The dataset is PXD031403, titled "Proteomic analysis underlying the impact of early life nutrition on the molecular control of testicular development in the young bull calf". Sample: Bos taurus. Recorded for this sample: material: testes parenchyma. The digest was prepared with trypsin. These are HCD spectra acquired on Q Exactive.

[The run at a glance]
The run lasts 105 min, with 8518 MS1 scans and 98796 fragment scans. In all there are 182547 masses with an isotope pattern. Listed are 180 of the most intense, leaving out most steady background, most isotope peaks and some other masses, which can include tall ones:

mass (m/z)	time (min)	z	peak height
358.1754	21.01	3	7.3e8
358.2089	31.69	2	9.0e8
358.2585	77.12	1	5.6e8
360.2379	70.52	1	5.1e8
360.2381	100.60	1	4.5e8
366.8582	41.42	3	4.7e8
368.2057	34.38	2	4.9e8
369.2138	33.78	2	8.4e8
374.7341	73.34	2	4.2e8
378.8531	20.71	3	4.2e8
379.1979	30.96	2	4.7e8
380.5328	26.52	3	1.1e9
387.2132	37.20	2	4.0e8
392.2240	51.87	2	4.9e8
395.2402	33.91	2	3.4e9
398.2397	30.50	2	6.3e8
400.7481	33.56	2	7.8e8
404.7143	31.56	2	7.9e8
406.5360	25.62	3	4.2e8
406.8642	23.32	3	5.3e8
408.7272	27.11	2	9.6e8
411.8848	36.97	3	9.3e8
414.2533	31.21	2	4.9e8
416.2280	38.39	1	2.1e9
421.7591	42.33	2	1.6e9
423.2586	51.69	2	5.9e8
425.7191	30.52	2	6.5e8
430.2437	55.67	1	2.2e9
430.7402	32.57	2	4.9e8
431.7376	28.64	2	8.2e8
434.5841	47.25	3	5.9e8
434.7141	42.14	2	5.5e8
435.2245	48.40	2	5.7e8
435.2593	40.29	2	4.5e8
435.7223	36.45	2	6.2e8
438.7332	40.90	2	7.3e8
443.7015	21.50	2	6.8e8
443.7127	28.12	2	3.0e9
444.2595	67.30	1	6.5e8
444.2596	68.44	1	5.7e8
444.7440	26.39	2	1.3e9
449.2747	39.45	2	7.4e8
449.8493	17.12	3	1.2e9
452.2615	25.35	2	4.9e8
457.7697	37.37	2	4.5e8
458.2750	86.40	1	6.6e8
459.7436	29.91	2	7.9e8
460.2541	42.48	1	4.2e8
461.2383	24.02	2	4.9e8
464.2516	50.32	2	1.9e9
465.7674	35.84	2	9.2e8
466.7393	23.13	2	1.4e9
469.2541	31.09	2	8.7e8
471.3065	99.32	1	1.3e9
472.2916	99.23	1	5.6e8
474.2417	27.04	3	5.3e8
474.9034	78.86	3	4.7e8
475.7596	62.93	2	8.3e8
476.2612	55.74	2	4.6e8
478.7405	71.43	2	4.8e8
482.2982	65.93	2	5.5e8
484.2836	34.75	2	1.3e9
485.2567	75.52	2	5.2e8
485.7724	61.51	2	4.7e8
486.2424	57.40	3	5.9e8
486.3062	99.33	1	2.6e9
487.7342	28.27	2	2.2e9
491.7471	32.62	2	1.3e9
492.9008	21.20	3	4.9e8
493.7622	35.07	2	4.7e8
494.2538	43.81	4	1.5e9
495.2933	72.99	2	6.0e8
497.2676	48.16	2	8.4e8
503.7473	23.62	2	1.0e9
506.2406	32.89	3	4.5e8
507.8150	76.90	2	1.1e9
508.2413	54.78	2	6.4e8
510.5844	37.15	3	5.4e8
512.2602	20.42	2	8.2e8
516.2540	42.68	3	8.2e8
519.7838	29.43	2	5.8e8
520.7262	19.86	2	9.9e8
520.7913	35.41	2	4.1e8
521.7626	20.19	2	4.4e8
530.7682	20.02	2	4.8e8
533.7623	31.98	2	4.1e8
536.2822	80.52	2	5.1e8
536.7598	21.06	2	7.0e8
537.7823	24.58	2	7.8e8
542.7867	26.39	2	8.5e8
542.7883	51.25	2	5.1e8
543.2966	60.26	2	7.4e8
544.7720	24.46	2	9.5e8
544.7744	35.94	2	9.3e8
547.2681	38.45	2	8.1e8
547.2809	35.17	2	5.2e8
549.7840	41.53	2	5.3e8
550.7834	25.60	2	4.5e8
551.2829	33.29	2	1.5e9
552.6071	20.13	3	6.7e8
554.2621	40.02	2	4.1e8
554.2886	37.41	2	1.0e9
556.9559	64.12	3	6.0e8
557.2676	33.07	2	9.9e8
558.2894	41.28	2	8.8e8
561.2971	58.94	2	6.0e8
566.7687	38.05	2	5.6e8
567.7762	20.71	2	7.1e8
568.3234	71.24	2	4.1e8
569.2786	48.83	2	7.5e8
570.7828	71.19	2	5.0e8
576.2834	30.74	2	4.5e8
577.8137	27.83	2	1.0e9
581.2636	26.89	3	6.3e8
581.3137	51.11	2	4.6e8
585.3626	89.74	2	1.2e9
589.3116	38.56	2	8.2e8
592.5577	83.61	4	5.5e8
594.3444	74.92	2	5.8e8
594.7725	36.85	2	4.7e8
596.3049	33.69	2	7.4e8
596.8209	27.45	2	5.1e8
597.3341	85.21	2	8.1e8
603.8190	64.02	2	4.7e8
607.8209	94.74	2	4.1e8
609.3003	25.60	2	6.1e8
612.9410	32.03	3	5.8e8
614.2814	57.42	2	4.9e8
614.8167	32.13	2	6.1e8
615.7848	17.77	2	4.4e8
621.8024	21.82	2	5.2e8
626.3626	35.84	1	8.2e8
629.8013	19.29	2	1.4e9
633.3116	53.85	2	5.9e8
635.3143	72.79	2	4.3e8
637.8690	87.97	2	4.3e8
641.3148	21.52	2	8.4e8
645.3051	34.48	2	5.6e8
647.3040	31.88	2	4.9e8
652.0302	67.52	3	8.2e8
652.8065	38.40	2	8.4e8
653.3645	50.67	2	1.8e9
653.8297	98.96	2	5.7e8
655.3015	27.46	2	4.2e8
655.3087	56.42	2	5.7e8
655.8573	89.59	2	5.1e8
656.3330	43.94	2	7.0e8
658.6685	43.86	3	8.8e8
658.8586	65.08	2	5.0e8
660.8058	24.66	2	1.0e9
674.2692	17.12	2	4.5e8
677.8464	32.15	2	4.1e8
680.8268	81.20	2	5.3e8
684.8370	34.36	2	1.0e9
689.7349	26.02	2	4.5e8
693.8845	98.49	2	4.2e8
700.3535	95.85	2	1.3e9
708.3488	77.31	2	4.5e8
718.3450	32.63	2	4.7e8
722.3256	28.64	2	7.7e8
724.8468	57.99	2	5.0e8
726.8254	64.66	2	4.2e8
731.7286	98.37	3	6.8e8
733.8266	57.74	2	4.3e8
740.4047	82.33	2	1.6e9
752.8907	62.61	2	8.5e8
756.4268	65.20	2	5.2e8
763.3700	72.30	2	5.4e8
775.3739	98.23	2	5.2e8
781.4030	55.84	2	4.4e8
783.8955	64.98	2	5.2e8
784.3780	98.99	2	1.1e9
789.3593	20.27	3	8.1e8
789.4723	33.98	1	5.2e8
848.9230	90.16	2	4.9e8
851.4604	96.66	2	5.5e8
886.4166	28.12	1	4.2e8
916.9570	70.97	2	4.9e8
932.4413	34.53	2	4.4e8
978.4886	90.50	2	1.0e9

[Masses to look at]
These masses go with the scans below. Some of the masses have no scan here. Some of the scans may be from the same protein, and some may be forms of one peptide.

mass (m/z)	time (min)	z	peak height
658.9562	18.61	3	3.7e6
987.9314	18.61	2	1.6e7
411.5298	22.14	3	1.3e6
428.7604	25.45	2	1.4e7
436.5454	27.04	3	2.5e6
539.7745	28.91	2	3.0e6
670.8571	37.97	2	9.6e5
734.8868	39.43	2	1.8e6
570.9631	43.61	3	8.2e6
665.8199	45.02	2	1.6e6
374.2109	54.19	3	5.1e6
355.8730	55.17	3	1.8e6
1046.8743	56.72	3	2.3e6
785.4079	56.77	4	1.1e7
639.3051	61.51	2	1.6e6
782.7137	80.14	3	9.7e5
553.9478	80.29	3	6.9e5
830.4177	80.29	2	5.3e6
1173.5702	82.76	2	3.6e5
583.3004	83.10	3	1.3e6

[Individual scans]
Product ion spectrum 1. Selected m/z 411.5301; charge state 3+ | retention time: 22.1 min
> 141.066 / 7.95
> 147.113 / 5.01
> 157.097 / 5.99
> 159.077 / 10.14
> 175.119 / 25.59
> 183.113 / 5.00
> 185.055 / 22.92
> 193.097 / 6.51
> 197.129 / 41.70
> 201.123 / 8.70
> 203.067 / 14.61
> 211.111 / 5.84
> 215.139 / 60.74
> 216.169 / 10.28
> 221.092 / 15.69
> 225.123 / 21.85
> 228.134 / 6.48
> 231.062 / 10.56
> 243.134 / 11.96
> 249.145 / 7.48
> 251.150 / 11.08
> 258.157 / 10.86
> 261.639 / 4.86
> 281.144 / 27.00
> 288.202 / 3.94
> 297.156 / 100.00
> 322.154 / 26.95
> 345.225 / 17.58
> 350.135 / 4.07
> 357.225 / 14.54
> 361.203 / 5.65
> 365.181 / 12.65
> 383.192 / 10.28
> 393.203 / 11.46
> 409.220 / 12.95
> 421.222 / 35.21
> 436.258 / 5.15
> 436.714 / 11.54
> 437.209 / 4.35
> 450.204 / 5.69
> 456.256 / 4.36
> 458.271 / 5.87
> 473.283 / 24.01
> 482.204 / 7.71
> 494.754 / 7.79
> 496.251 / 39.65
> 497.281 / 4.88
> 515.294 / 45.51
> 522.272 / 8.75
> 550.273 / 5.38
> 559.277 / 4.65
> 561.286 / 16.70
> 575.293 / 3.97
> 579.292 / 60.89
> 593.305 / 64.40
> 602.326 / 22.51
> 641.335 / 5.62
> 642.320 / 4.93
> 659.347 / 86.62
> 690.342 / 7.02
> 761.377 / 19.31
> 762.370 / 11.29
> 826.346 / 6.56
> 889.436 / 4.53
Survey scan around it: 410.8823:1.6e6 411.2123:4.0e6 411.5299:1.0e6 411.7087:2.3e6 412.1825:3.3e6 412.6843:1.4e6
Likeliest peptide: GVLHC[Carbamidomethyl]AM[Oxidation]ETAK 0.90
Fragment assignments: 147.113 y1; 157.097 b2; 201.123 y2-NH3; 450.204 y8-CH4SO^2; 482.204 y8^2; 826.346 y7

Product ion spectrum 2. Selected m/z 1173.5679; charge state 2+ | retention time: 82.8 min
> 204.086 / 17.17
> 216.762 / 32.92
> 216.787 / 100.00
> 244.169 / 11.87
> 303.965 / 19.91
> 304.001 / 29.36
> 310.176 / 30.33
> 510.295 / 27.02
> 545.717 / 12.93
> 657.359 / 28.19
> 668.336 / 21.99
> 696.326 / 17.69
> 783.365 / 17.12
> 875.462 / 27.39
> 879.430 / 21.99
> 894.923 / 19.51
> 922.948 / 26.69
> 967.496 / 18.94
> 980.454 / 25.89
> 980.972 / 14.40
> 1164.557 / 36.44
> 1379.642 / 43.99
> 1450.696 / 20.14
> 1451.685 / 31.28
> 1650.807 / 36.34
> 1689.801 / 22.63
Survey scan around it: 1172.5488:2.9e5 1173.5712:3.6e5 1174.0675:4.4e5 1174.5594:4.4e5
Likeliest peptide: VTSVDGHSLASSNTDFAFSLYK 0.90
Fragment assignments: 310.176 y2; 510.295 y4; 657.359 y5; 668.336 a7; 696.326 b7; 783.365 b8; 875.462 y7; 922.948 y17^2; 967.496 b10; 980.454 y18^2; 1164.557 prec-H2O^2; 1379.642 y12; 1450.696 y13; 1650.807 y15; 1689.801 b17

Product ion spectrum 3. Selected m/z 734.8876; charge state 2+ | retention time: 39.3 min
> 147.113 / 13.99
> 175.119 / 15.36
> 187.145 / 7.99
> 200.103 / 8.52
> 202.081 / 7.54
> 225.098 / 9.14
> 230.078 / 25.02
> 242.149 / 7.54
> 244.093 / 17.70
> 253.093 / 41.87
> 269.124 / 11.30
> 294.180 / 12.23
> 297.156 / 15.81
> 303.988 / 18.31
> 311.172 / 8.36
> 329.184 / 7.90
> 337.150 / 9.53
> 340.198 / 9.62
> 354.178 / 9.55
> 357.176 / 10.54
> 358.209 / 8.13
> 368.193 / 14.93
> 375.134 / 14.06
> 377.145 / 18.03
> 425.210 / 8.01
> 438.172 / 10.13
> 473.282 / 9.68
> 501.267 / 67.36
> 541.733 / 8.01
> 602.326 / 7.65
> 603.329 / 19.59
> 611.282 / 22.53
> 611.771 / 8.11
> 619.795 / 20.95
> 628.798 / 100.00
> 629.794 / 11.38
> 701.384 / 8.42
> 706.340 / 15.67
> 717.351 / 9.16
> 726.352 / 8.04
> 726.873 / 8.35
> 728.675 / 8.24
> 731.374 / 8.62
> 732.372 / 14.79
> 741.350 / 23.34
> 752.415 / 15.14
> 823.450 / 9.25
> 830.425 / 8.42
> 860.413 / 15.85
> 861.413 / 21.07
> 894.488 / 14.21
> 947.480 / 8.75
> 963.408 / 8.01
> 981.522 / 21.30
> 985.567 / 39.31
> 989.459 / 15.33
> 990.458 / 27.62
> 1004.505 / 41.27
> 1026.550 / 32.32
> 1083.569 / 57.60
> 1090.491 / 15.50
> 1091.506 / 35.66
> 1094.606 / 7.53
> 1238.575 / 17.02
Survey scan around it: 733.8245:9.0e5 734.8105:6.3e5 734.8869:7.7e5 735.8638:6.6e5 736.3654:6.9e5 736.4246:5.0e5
Likeliest peptide: AGASVGPVETVPQEK 0.99
Fragment assignments: 147.113 y1; 200.103 b3; 269.124 b4-H2O; 368.193 b5-H2O; 425.210 b6-H2O; 501.267 y4; 701.384 y6; 830.425 y7; 1026.550 y9; 1083.569 y10

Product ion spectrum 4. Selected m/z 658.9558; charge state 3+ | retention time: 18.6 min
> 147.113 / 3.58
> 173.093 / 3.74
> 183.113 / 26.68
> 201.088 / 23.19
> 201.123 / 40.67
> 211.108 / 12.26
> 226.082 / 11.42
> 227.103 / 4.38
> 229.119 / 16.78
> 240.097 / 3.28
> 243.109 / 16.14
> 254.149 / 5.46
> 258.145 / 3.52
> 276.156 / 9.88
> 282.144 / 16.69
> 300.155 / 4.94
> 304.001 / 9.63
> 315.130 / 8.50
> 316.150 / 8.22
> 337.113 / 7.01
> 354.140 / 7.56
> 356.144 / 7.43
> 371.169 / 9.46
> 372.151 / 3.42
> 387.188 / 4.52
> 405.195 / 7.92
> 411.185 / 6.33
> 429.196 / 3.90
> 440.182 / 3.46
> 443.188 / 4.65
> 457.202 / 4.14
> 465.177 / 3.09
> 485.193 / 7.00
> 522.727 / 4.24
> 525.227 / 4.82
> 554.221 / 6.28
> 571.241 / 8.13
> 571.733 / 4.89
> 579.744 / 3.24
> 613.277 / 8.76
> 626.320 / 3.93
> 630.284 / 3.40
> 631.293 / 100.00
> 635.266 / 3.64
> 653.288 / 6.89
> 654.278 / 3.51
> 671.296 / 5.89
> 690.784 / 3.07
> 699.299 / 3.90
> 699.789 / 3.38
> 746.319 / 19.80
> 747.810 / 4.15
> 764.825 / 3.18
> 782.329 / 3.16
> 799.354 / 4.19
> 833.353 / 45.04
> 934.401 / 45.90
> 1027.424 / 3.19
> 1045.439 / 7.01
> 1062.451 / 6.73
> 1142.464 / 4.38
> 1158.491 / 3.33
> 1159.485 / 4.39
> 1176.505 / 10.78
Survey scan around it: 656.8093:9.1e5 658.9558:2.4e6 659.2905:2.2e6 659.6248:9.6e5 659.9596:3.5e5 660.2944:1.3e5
Likeliest peptide: EVAENQQNQTSDPEEEK 0.99
Fragment assignments: 147.113 y1; 173.093 internal AE-CO; 201.088 internal AE; 201.123 a2; 211.108 b2-H2O; 227.103 internal PE; 229.119 b2; 243.109 internal NQ; 258.145 y2-H2O; 276.156 y2; 282.144 b3-H2O; 300.155 b3; 315.130 internal AEN; 316.150 y5^2; 354.140 internal ENQ-H2O; 356.144 internal PEE; 371.169 internal NQQ; 372.151 internal ENQ; 387.188 y3-H2O; 405.195 y3; 411.185 b4-H2O; 429.196 b4; 443.188 internal AENQ; 522.727 y9-H2O^2; 525.227 b5-H2O; 579.744 y10-H2O^2; 613.277 y5-H2O; 631.293 y5; 653.288 prec-NH3^3; 654.278 b6-NH3; 671.296 b6; 746.319 y6; 764.825 y13-H2O^2; 782.329 b7-NH3; 799.354 b7; 833.353 y7; 934.401 y8; 1045.439 y9-NH3; 1062.451 y9; 1158.491 y10-H2O; 1159.485 y10-NH3; 1176.505 y10

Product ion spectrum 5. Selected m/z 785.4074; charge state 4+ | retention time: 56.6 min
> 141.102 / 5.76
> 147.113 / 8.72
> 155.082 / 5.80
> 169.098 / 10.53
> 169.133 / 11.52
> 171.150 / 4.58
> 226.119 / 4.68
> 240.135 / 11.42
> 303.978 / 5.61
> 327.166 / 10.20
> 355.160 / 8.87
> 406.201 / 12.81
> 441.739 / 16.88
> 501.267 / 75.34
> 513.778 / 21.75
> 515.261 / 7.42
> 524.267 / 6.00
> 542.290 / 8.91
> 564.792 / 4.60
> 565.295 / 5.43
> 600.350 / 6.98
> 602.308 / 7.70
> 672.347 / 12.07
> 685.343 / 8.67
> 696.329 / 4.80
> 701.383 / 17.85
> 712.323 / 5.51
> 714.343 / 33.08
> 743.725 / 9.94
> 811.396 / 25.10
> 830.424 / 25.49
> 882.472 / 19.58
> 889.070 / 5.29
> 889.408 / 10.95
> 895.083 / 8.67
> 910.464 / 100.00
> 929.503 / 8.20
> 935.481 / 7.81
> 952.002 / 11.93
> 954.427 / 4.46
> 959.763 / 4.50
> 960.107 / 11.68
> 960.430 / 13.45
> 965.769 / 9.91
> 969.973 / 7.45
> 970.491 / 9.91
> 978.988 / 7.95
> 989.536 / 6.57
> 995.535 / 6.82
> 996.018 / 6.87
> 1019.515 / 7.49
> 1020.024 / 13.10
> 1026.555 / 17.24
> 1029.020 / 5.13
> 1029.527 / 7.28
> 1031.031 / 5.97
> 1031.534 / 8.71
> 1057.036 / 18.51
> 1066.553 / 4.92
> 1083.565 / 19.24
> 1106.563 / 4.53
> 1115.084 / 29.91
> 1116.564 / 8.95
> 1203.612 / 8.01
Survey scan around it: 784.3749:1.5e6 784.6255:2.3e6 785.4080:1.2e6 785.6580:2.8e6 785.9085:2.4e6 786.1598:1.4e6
Compared with scan 3, the neutral mass is about 1669.84 Da heavier. Shared peaks include scan 3's y1, y4, y6, y7, y9 and y10.
Likeliest peptide: VVDREDPVPAASPVTHAGASVGPVETVPQEK 0.99
Fragment assignments: 141.102 internal PA-CO; 147.113 y1; 155.082 internal GP; 169.098 internal PA; 171.150 a2; 226.119 internal PQ; 240.135 internal PAA; 327.166 internal PAAS; 355.160 internal PQE; 406.201 b7^2; 501.267 y4; 513.778 y9^2; 542.290 y10^2; 696.329 b6-H2O; 701.383 y6; 714.343 b6; 743.725 y23^3; 811.396 b7; 830.424 y7; 882.472 a8; 910.464 b8; 929.503 y8; 935.481 b19^2; 952.002 y19^2; 969.973 b20-H2O^2; 970.491 b20-NH3^2; 978.988 b20^2; 1019.515 b21-H2O^2; 1020.024 b21-NH3^2; 1026.555 y9; 1031.031 y21^2; 1031.534 y21^2 13C; 1057.036 b22^2; 1066.553 y22^2; 1083.565 y10; 1106.563 y23-NH3^2; 1115.084 y23^2

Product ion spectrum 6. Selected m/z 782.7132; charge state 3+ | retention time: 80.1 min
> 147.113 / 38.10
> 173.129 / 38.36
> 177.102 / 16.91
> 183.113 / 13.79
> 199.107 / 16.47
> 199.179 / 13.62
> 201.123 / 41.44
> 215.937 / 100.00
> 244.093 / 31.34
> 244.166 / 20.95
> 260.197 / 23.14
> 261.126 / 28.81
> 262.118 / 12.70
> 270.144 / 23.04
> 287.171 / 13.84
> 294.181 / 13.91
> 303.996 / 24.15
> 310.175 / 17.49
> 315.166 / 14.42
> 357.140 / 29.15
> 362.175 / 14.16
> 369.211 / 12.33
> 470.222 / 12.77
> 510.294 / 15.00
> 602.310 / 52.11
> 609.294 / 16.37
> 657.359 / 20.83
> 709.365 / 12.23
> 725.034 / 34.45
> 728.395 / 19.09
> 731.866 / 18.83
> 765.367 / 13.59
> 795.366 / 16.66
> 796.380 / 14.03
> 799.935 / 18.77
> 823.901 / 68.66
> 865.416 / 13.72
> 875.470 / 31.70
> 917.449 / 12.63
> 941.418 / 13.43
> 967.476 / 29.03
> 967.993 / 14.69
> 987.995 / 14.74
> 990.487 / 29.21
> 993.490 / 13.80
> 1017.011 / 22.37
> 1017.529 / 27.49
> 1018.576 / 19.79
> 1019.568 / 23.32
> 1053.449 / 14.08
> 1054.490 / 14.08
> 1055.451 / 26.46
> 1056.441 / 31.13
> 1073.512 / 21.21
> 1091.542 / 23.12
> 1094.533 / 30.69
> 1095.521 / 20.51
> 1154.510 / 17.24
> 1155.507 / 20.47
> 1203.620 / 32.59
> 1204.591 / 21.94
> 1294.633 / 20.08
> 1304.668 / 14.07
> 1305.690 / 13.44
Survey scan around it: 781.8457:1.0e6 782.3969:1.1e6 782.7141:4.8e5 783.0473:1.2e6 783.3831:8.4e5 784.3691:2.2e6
Same neutral mass as scan 2, in a different charge state, but 3 min earlier. Recurring here: that scan's b10, y2, y4, y5 and y7.
Likeliest peptide: VTSVDGHSLASSNTDFAFSLYK 0.90
Fragment assignments: 147.113 y1; 173.129 a2; 183.113 b2-H2O; 201.123 b2; 270.144 b3-H2O; 310.175 y2; 369.211 b4-H2O; 510.294 y4; 657.359 y5; 728.395 y6; 875.470 y7; 967.476 b10; 990.487 y8; 1073.512 y20^2; 1091.542 y9

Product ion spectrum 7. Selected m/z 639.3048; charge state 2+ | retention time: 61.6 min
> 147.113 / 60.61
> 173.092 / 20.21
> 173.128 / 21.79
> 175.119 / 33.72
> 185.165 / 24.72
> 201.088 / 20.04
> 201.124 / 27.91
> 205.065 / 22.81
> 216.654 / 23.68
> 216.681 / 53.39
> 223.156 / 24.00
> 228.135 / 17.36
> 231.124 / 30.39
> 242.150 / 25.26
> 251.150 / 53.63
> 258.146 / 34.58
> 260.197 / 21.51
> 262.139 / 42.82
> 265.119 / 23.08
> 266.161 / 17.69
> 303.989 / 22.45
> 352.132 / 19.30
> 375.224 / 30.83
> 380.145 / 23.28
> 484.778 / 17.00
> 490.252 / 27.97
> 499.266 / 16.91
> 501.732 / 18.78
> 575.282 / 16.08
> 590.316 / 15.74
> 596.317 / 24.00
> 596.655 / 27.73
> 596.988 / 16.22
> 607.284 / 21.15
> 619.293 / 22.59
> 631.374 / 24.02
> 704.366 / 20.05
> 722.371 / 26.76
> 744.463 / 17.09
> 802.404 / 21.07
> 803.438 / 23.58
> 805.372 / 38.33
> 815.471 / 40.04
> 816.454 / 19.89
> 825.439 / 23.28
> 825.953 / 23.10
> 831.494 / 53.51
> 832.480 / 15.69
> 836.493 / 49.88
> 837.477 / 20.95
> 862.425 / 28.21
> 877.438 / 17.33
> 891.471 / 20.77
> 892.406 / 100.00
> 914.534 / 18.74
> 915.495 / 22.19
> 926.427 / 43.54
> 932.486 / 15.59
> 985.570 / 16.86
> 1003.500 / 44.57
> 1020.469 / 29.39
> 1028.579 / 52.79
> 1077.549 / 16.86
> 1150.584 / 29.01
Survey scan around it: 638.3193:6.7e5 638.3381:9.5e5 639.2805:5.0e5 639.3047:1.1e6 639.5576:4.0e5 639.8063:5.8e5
Likeliest peptide: SGLQSWEDIDK 0.99
Fragment assignments: 147.113 y1; 258.146 b3; 262.139 y2; 375.224 y3; 490.252 y4; 501.732 y8-H2O^2; 619.293 y5; 805.372 y6; 892.406 y7; 1020.469 y8

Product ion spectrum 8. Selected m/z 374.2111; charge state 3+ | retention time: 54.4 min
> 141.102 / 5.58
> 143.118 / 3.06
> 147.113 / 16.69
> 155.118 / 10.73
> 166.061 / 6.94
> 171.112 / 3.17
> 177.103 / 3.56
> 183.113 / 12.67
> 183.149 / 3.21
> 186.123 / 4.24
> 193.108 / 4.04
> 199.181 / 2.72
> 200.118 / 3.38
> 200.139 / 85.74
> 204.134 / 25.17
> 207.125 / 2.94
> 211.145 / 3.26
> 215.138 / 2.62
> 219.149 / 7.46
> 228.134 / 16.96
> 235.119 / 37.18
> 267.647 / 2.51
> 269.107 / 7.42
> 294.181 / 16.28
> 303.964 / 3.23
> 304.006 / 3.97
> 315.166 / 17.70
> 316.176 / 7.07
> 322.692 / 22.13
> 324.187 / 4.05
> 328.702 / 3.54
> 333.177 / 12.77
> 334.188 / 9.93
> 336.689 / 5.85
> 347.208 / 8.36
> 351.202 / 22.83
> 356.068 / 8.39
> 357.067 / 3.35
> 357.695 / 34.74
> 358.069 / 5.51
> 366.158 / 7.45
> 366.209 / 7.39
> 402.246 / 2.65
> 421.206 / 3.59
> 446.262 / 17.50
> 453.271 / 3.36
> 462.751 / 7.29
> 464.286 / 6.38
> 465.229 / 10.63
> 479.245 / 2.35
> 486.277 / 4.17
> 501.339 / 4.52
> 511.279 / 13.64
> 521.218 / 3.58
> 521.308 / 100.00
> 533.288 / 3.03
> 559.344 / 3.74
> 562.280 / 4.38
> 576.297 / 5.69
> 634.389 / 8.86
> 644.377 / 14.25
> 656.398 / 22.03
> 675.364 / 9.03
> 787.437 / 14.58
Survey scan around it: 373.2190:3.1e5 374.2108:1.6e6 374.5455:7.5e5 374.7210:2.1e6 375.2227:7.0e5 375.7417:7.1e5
Likeliest peptide: VPHMPLIEGK 0.99
Fragment assignments: 147.113 y1; 186.123 y2-H2O; 204.134 y2; 315.166 y3-H2O; 316.176 b3-H2O; 328.702 y6^2; 333.177 y3; 334.188 b3; 366.158 internal PHM; 446.262 y4; 453.271 internal PLIE; 462.751 y8^2; 465.229 b4; 479.245 internal HMPL; 511.279 y9^2; 559.344 y5; 562.280 b5; 576.297 internal PHMPL; 656.398 y6; 675.364 b6; 787.437 y7

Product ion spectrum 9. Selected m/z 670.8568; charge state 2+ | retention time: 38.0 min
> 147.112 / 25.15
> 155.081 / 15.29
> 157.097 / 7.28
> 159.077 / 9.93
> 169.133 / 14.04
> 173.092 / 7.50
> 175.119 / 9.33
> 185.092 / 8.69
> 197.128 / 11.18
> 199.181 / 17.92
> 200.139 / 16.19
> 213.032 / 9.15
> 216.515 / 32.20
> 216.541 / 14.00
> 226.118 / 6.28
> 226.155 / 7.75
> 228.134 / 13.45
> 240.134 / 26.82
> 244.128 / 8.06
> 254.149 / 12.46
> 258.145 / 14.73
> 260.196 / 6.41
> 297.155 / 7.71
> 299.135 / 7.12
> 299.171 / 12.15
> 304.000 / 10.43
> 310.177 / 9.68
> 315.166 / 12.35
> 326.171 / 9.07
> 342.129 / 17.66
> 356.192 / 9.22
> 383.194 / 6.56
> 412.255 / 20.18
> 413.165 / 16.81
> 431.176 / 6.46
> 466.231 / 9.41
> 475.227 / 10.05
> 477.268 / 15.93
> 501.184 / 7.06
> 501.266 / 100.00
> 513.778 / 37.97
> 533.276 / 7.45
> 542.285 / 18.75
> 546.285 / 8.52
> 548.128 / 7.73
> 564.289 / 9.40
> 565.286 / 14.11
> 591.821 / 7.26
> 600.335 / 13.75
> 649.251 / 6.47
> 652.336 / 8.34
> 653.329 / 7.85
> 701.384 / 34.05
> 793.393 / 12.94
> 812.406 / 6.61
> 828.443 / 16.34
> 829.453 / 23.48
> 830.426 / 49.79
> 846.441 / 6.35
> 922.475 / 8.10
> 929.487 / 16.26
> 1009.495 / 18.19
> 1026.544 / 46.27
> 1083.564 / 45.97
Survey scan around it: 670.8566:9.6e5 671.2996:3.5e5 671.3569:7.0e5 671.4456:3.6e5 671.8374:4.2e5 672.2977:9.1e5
Relative to scan 3, the neutral mass is about 128.06 Da lighter. Shared peaks include that scan's y1, y4, y6, y7, y9 and y10.
Likeliest peptide: ASVGPVETVPQEK 0.99
Fragment assignments: 147.112 y1; 155.081 internal GP; 157.097 internal VG; 159.077 b2; 169.133 internal PV-CO; 197.128 internal PV; 226.118 internal PQ; 240.134 b3-H2O; 244.128 internal SVG; 254.149 internal VGP; 258.145 b3; 297.155 b4-H2O; 315.166 b4; 326.171 internal PVE; 383.194 internal GPVE; 501.266 y4; 513.778 y9^2; 533.276 y10-H2O^2; 542.285 y10^2; 591.821 y11^2; 600.335 y5; 701.384 y6; 812.406 y7-H2O; 830.426 y7; 929.487 y8; 1026.544 y9; 1083.564 y10

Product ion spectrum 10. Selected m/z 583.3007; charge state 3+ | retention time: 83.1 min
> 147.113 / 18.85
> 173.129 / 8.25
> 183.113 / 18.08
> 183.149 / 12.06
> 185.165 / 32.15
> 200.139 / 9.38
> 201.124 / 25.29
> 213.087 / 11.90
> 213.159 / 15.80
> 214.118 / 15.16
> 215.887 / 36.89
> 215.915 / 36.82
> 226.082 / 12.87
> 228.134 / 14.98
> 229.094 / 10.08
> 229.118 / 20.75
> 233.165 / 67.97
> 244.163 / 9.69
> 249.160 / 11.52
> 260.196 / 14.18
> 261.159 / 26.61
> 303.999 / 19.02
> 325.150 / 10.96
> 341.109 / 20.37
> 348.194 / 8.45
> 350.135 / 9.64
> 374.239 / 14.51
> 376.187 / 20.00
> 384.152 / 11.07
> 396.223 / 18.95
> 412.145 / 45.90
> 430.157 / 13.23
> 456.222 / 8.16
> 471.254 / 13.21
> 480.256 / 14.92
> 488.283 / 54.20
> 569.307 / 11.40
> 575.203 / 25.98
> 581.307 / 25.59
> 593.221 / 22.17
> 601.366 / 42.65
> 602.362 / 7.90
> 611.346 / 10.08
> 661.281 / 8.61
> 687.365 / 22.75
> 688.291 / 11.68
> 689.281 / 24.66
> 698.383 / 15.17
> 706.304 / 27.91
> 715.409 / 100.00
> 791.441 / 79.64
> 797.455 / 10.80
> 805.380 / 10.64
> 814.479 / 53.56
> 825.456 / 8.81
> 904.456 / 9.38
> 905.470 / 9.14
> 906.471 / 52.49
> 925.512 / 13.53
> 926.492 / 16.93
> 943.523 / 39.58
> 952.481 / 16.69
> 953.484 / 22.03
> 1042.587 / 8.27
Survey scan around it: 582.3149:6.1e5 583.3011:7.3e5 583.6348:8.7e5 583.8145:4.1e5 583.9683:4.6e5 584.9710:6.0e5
Likeliest peptide: ENDAYLVEVNLNNIK 0.99
Fragment assignments: 147.113 y1; 185.165 internal LV-CO; 200.139 internal NL-CO; 201.124 internal VE-CO; 213.159 internal LV; 214.118 internal VN; 226.082 b2-H2O; 228.134 internal NL; 229.094 internal NN; 229.118 internal VE; 260.196 y2; 341.109 b3-H2O; 348.194 internal AYL; 350.135 internal DAY; 374.239 y3; 412.145 b4-H2O; 430.157 b4; 456.222 internal NLNN; 471.254 y4-NH3; 488.283 y4; 593.221 b5; 601.366 y5; 688.291 b6-H2O; 689.281 b6-NH3; 698.383 y6-NH3; 706.304 b6; 715.409 y6; 797.455 y7-NH3; 805.380 b7; 814.479 y7; 925.512 y8-H2O; 926.492 y8-NH3; 943.523 y8; 1042.587 y9

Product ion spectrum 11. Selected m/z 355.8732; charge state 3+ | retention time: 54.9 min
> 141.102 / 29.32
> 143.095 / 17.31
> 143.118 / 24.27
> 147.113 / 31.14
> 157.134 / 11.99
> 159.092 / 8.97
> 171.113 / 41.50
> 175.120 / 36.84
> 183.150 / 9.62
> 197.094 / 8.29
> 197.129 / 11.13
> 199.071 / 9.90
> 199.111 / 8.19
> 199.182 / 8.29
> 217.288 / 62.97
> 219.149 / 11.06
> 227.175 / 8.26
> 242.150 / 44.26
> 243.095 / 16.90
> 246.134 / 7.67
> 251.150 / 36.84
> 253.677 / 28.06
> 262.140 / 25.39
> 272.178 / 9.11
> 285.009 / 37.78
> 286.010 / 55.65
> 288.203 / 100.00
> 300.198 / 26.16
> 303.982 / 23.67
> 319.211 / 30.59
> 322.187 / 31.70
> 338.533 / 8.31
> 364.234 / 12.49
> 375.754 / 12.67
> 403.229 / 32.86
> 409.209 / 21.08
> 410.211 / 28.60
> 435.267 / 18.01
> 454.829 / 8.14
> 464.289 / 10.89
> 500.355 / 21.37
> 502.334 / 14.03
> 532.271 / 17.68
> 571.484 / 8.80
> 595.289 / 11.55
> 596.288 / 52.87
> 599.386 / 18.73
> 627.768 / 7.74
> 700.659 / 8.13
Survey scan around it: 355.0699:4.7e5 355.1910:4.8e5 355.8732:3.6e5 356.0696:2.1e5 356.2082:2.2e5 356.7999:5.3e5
Likeliest peptide: none found

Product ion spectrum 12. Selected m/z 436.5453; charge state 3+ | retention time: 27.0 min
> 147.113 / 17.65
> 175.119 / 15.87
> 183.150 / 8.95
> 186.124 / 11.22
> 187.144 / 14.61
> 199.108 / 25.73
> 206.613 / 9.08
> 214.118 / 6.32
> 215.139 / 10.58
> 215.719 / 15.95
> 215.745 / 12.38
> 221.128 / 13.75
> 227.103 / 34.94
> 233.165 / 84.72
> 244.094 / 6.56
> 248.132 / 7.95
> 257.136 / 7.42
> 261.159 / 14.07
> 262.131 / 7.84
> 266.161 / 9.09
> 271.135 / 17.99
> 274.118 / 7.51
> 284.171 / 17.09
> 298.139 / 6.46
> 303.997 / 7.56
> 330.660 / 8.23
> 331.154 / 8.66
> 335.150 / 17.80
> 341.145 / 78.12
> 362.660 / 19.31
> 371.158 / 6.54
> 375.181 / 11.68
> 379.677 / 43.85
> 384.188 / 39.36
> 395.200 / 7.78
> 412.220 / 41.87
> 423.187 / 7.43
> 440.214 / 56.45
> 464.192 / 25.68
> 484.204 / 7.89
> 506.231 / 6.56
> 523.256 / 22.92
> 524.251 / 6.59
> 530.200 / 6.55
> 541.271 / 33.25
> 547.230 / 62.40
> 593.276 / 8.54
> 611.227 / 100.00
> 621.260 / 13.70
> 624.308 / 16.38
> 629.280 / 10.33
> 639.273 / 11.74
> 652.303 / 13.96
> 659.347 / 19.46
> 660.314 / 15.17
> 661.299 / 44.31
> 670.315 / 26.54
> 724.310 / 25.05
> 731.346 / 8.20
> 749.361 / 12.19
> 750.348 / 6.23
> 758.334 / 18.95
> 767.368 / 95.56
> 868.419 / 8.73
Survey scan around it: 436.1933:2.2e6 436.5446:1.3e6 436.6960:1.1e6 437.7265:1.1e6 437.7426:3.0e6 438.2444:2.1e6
Likeliest peptide: PENVTPEEQHK 0.99
Fragment assignments: 147.113 y1; 186.124 internal NV-CO; 199.108 a2; 214.118 internal NV; 227.103 b2; 244.094 internal EN; 262.131 y4-H2O^2; 266.161 y2-H2O; 284.171 y2; 341.145 b3; 375.181 y6-H2O^2; 384.188 y6^2; 395.200 y3-NH3; 412.220 a4; 423.187 b4-NH3; 440.214 b4; 484.204 internal PEEQ; 523.256 b5-H2O; 524.251 y4-NH3; 621.260 internal PEEQH; 652.303 y5-H2O; 670.315 y5; 749.361 y6-H2O; 750.348 y6-NH3; 868.419 y7

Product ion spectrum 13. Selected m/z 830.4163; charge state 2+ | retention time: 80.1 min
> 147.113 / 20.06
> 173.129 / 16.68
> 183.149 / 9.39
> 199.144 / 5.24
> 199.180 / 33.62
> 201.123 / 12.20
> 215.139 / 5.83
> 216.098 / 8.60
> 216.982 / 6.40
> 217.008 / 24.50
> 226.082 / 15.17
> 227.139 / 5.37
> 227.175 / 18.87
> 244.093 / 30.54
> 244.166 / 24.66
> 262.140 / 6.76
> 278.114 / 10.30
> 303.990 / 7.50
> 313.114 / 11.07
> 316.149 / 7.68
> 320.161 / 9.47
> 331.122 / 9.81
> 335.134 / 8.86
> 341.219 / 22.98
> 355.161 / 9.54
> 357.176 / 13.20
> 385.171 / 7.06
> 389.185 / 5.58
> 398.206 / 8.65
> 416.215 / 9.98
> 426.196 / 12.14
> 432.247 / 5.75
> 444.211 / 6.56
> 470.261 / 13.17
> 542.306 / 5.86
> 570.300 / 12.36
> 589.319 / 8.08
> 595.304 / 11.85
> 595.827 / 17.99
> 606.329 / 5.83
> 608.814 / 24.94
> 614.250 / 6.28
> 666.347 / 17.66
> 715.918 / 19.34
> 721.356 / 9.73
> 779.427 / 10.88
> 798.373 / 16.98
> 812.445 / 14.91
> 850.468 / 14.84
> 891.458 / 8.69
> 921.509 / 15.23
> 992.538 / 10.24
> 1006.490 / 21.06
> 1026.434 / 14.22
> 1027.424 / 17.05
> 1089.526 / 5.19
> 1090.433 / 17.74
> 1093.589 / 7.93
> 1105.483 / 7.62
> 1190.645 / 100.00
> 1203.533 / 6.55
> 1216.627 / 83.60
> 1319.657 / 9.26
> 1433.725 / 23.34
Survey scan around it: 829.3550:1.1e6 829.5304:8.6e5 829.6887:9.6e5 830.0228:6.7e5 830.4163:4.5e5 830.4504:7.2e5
Likeliest peptide: SLDGAPIDAVDQSLMK 0.99
Fragment assignments: 147.113 y1; 173.129 a2; 201.123 b2; 244.093 internal DGA; 313.114 internal DQS-H2O; 316.149 b3; 331.122 internal DQS; 355.161 b4-H2O; 357.176 internal LDGA; 416.215 a5; 426.196 b5-H2O; 444.211 b5; 606.329 y5; 608.814 y11^2; 721.356 y6; 891.458 y8; 1006.490 y9; 1216.627 y11

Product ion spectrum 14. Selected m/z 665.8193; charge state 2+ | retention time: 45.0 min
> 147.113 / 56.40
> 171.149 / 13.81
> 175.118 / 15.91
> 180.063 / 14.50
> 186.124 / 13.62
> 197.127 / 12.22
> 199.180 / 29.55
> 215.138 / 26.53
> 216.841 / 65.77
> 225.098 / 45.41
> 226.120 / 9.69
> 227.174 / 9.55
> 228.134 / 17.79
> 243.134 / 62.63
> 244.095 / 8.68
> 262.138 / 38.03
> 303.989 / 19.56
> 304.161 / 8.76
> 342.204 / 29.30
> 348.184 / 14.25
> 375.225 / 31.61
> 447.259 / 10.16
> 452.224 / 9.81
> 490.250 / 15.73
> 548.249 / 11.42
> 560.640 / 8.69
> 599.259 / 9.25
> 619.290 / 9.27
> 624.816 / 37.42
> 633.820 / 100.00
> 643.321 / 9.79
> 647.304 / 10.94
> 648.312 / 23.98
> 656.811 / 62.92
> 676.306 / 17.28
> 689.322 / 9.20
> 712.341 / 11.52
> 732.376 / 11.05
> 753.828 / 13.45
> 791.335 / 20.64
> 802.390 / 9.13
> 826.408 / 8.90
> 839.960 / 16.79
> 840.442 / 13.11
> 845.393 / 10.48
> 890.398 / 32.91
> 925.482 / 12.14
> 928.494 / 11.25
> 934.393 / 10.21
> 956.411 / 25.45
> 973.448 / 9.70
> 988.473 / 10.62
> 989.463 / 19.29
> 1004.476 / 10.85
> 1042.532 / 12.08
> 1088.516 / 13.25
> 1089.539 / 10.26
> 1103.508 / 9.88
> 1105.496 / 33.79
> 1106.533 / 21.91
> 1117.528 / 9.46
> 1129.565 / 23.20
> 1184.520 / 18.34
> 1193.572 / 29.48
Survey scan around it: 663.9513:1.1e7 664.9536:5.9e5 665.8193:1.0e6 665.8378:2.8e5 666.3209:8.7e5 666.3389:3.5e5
Likeliest peptide: HSNLM[Oxidation]LEDLDK 0.99
Fragment assignments: 147.113 y1; 225.098 b2; 262.138 y2; 375.225 y3; 452.224 b4; 490.250 y4; 599.259 b5; 619.290 y5; 633.820 prec-CH4SO^2; 656.811 prec-H2O^2; 712.341 b6; 732.376 y6; 928.494 y8-CH4SO; 956.411 b8; 1042.532 y9-CH4SO; 1088.516 y9-H2O; 1106.533 y9; 1129.565 y10-CH4SO; 1184.520 b10; 1193.572 y10

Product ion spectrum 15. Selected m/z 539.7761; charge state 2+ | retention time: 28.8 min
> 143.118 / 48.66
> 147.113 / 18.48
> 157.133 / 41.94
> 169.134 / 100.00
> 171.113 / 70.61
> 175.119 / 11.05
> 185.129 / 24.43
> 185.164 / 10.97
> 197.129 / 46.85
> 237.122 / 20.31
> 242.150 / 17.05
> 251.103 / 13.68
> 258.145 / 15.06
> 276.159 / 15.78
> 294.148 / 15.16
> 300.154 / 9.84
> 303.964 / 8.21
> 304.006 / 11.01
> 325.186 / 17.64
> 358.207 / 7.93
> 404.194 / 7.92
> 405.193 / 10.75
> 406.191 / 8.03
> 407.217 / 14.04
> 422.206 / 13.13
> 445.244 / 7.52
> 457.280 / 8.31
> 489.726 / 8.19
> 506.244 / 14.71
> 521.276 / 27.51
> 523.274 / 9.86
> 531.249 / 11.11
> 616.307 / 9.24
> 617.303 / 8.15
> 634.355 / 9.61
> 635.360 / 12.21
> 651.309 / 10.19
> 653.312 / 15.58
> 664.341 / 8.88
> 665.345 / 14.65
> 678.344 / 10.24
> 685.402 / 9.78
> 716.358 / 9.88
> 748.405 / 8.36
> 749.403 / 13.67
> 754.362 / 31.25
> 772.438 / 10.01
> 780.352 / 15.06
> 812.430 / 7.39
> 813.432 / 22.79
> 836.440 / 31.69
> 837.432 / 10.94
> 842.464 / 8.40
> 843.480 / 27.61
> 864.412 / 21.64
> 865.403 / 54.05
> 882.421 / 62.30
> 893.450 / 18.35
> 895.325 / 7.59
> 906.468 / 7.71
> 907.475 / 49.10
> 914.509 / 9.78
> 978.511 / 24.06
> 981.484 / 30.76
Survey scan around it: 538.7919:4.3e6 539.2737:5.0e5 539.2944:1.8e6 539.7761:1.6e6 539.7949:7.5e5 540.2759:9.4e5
Likeliest peptide: PVQTFTEEK 0.99
Fragment assignments: 147.113 y1; 169.134 a2; 197.129 b2; 258.145 y2-H2O; 276.159 y2; 325.186 b3; 405.193 y3; 506.244 y4; 653.312 y5; 754.362 y6; 864.412 y7-H2O; 865.403 y7-NH3; 882.421 y7; 981.484 y8

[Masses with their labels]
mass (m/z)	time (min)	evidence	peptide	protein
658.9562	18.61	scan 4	EVAENQQNQTSDPEEEK	EPB41L2
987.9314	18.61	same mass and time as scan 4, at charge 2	EVAENQQNQTSDPEEEK	EPB41L2
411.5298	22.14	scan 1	GVLHC[Carbamidomethyl]AM[Oxidation]ETAK	SLC25A10
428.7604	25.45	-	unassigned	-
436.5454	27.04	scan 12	PENVTPEEQHK	SERPINA3-6 (or a close relative)
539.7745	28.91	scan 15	PVQTFTEEK	TMOD3
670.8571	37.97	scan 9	ASVGPVETVPQEK	EPB41L2
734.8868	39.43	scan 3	AGASVGPVETVPQEK	EPB41L2
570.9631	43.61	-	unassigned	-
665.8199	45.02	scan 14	HSNLM[Oxidation]LEDLDK	EPB41L2
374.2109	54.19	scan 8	VPHMPLIEGK	EPB41L2
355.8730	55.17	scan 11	unassigned	-
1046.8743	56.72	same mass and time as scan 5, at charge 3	VVDREDPVPAASPVTHAGASVGPVETVPQEK	EPB41L2
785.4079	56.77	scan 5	VVDREDPVPAASPVTHAGASVGPVETVPQEK	EPB41L2
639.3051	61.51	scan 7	SGLQSWEDIDK	TBCEL
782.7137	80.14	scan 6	VTSVDGHSLASSNTDFAFSLYK	SERPINA3-6
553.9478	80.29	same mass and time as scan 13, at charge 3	SLDGAPIDAVDQSLMK	EPB41L2
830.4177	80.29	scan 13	SLDGAPIDAVDQSLMK	EPB41L2
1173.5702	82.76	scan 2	VTSVDGHSLASSNTDFAFSLYK	SERPINA3-6
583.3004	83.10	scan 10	ENDAYLVEVNLNNIK	TMOD3

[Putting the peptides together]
- Scans 2, 6 and 12: 2 peptides of Serpin A3-6 (SERPINA3-6, A2I7N2). These scans cover residues 27-59 of its 414 residues. 1 of the peptides could also come from a close relative.
- Scans 3, 4, 5, 8, 9, 13 and 14: 7 peptides of Protein 4.1 (EPB41L2, A0A3Q1LWK1). These scans cover residues 29-45, 538-553, 590-599, 614-624 and 829-859 of its 1046 residues.
- Scans 10 and 15: 2 peptides of Tropomodulin 3 (TMOD3, A0AAA9RRS3). These scans cover residues 104-112 and 195-209 of its 389 residues.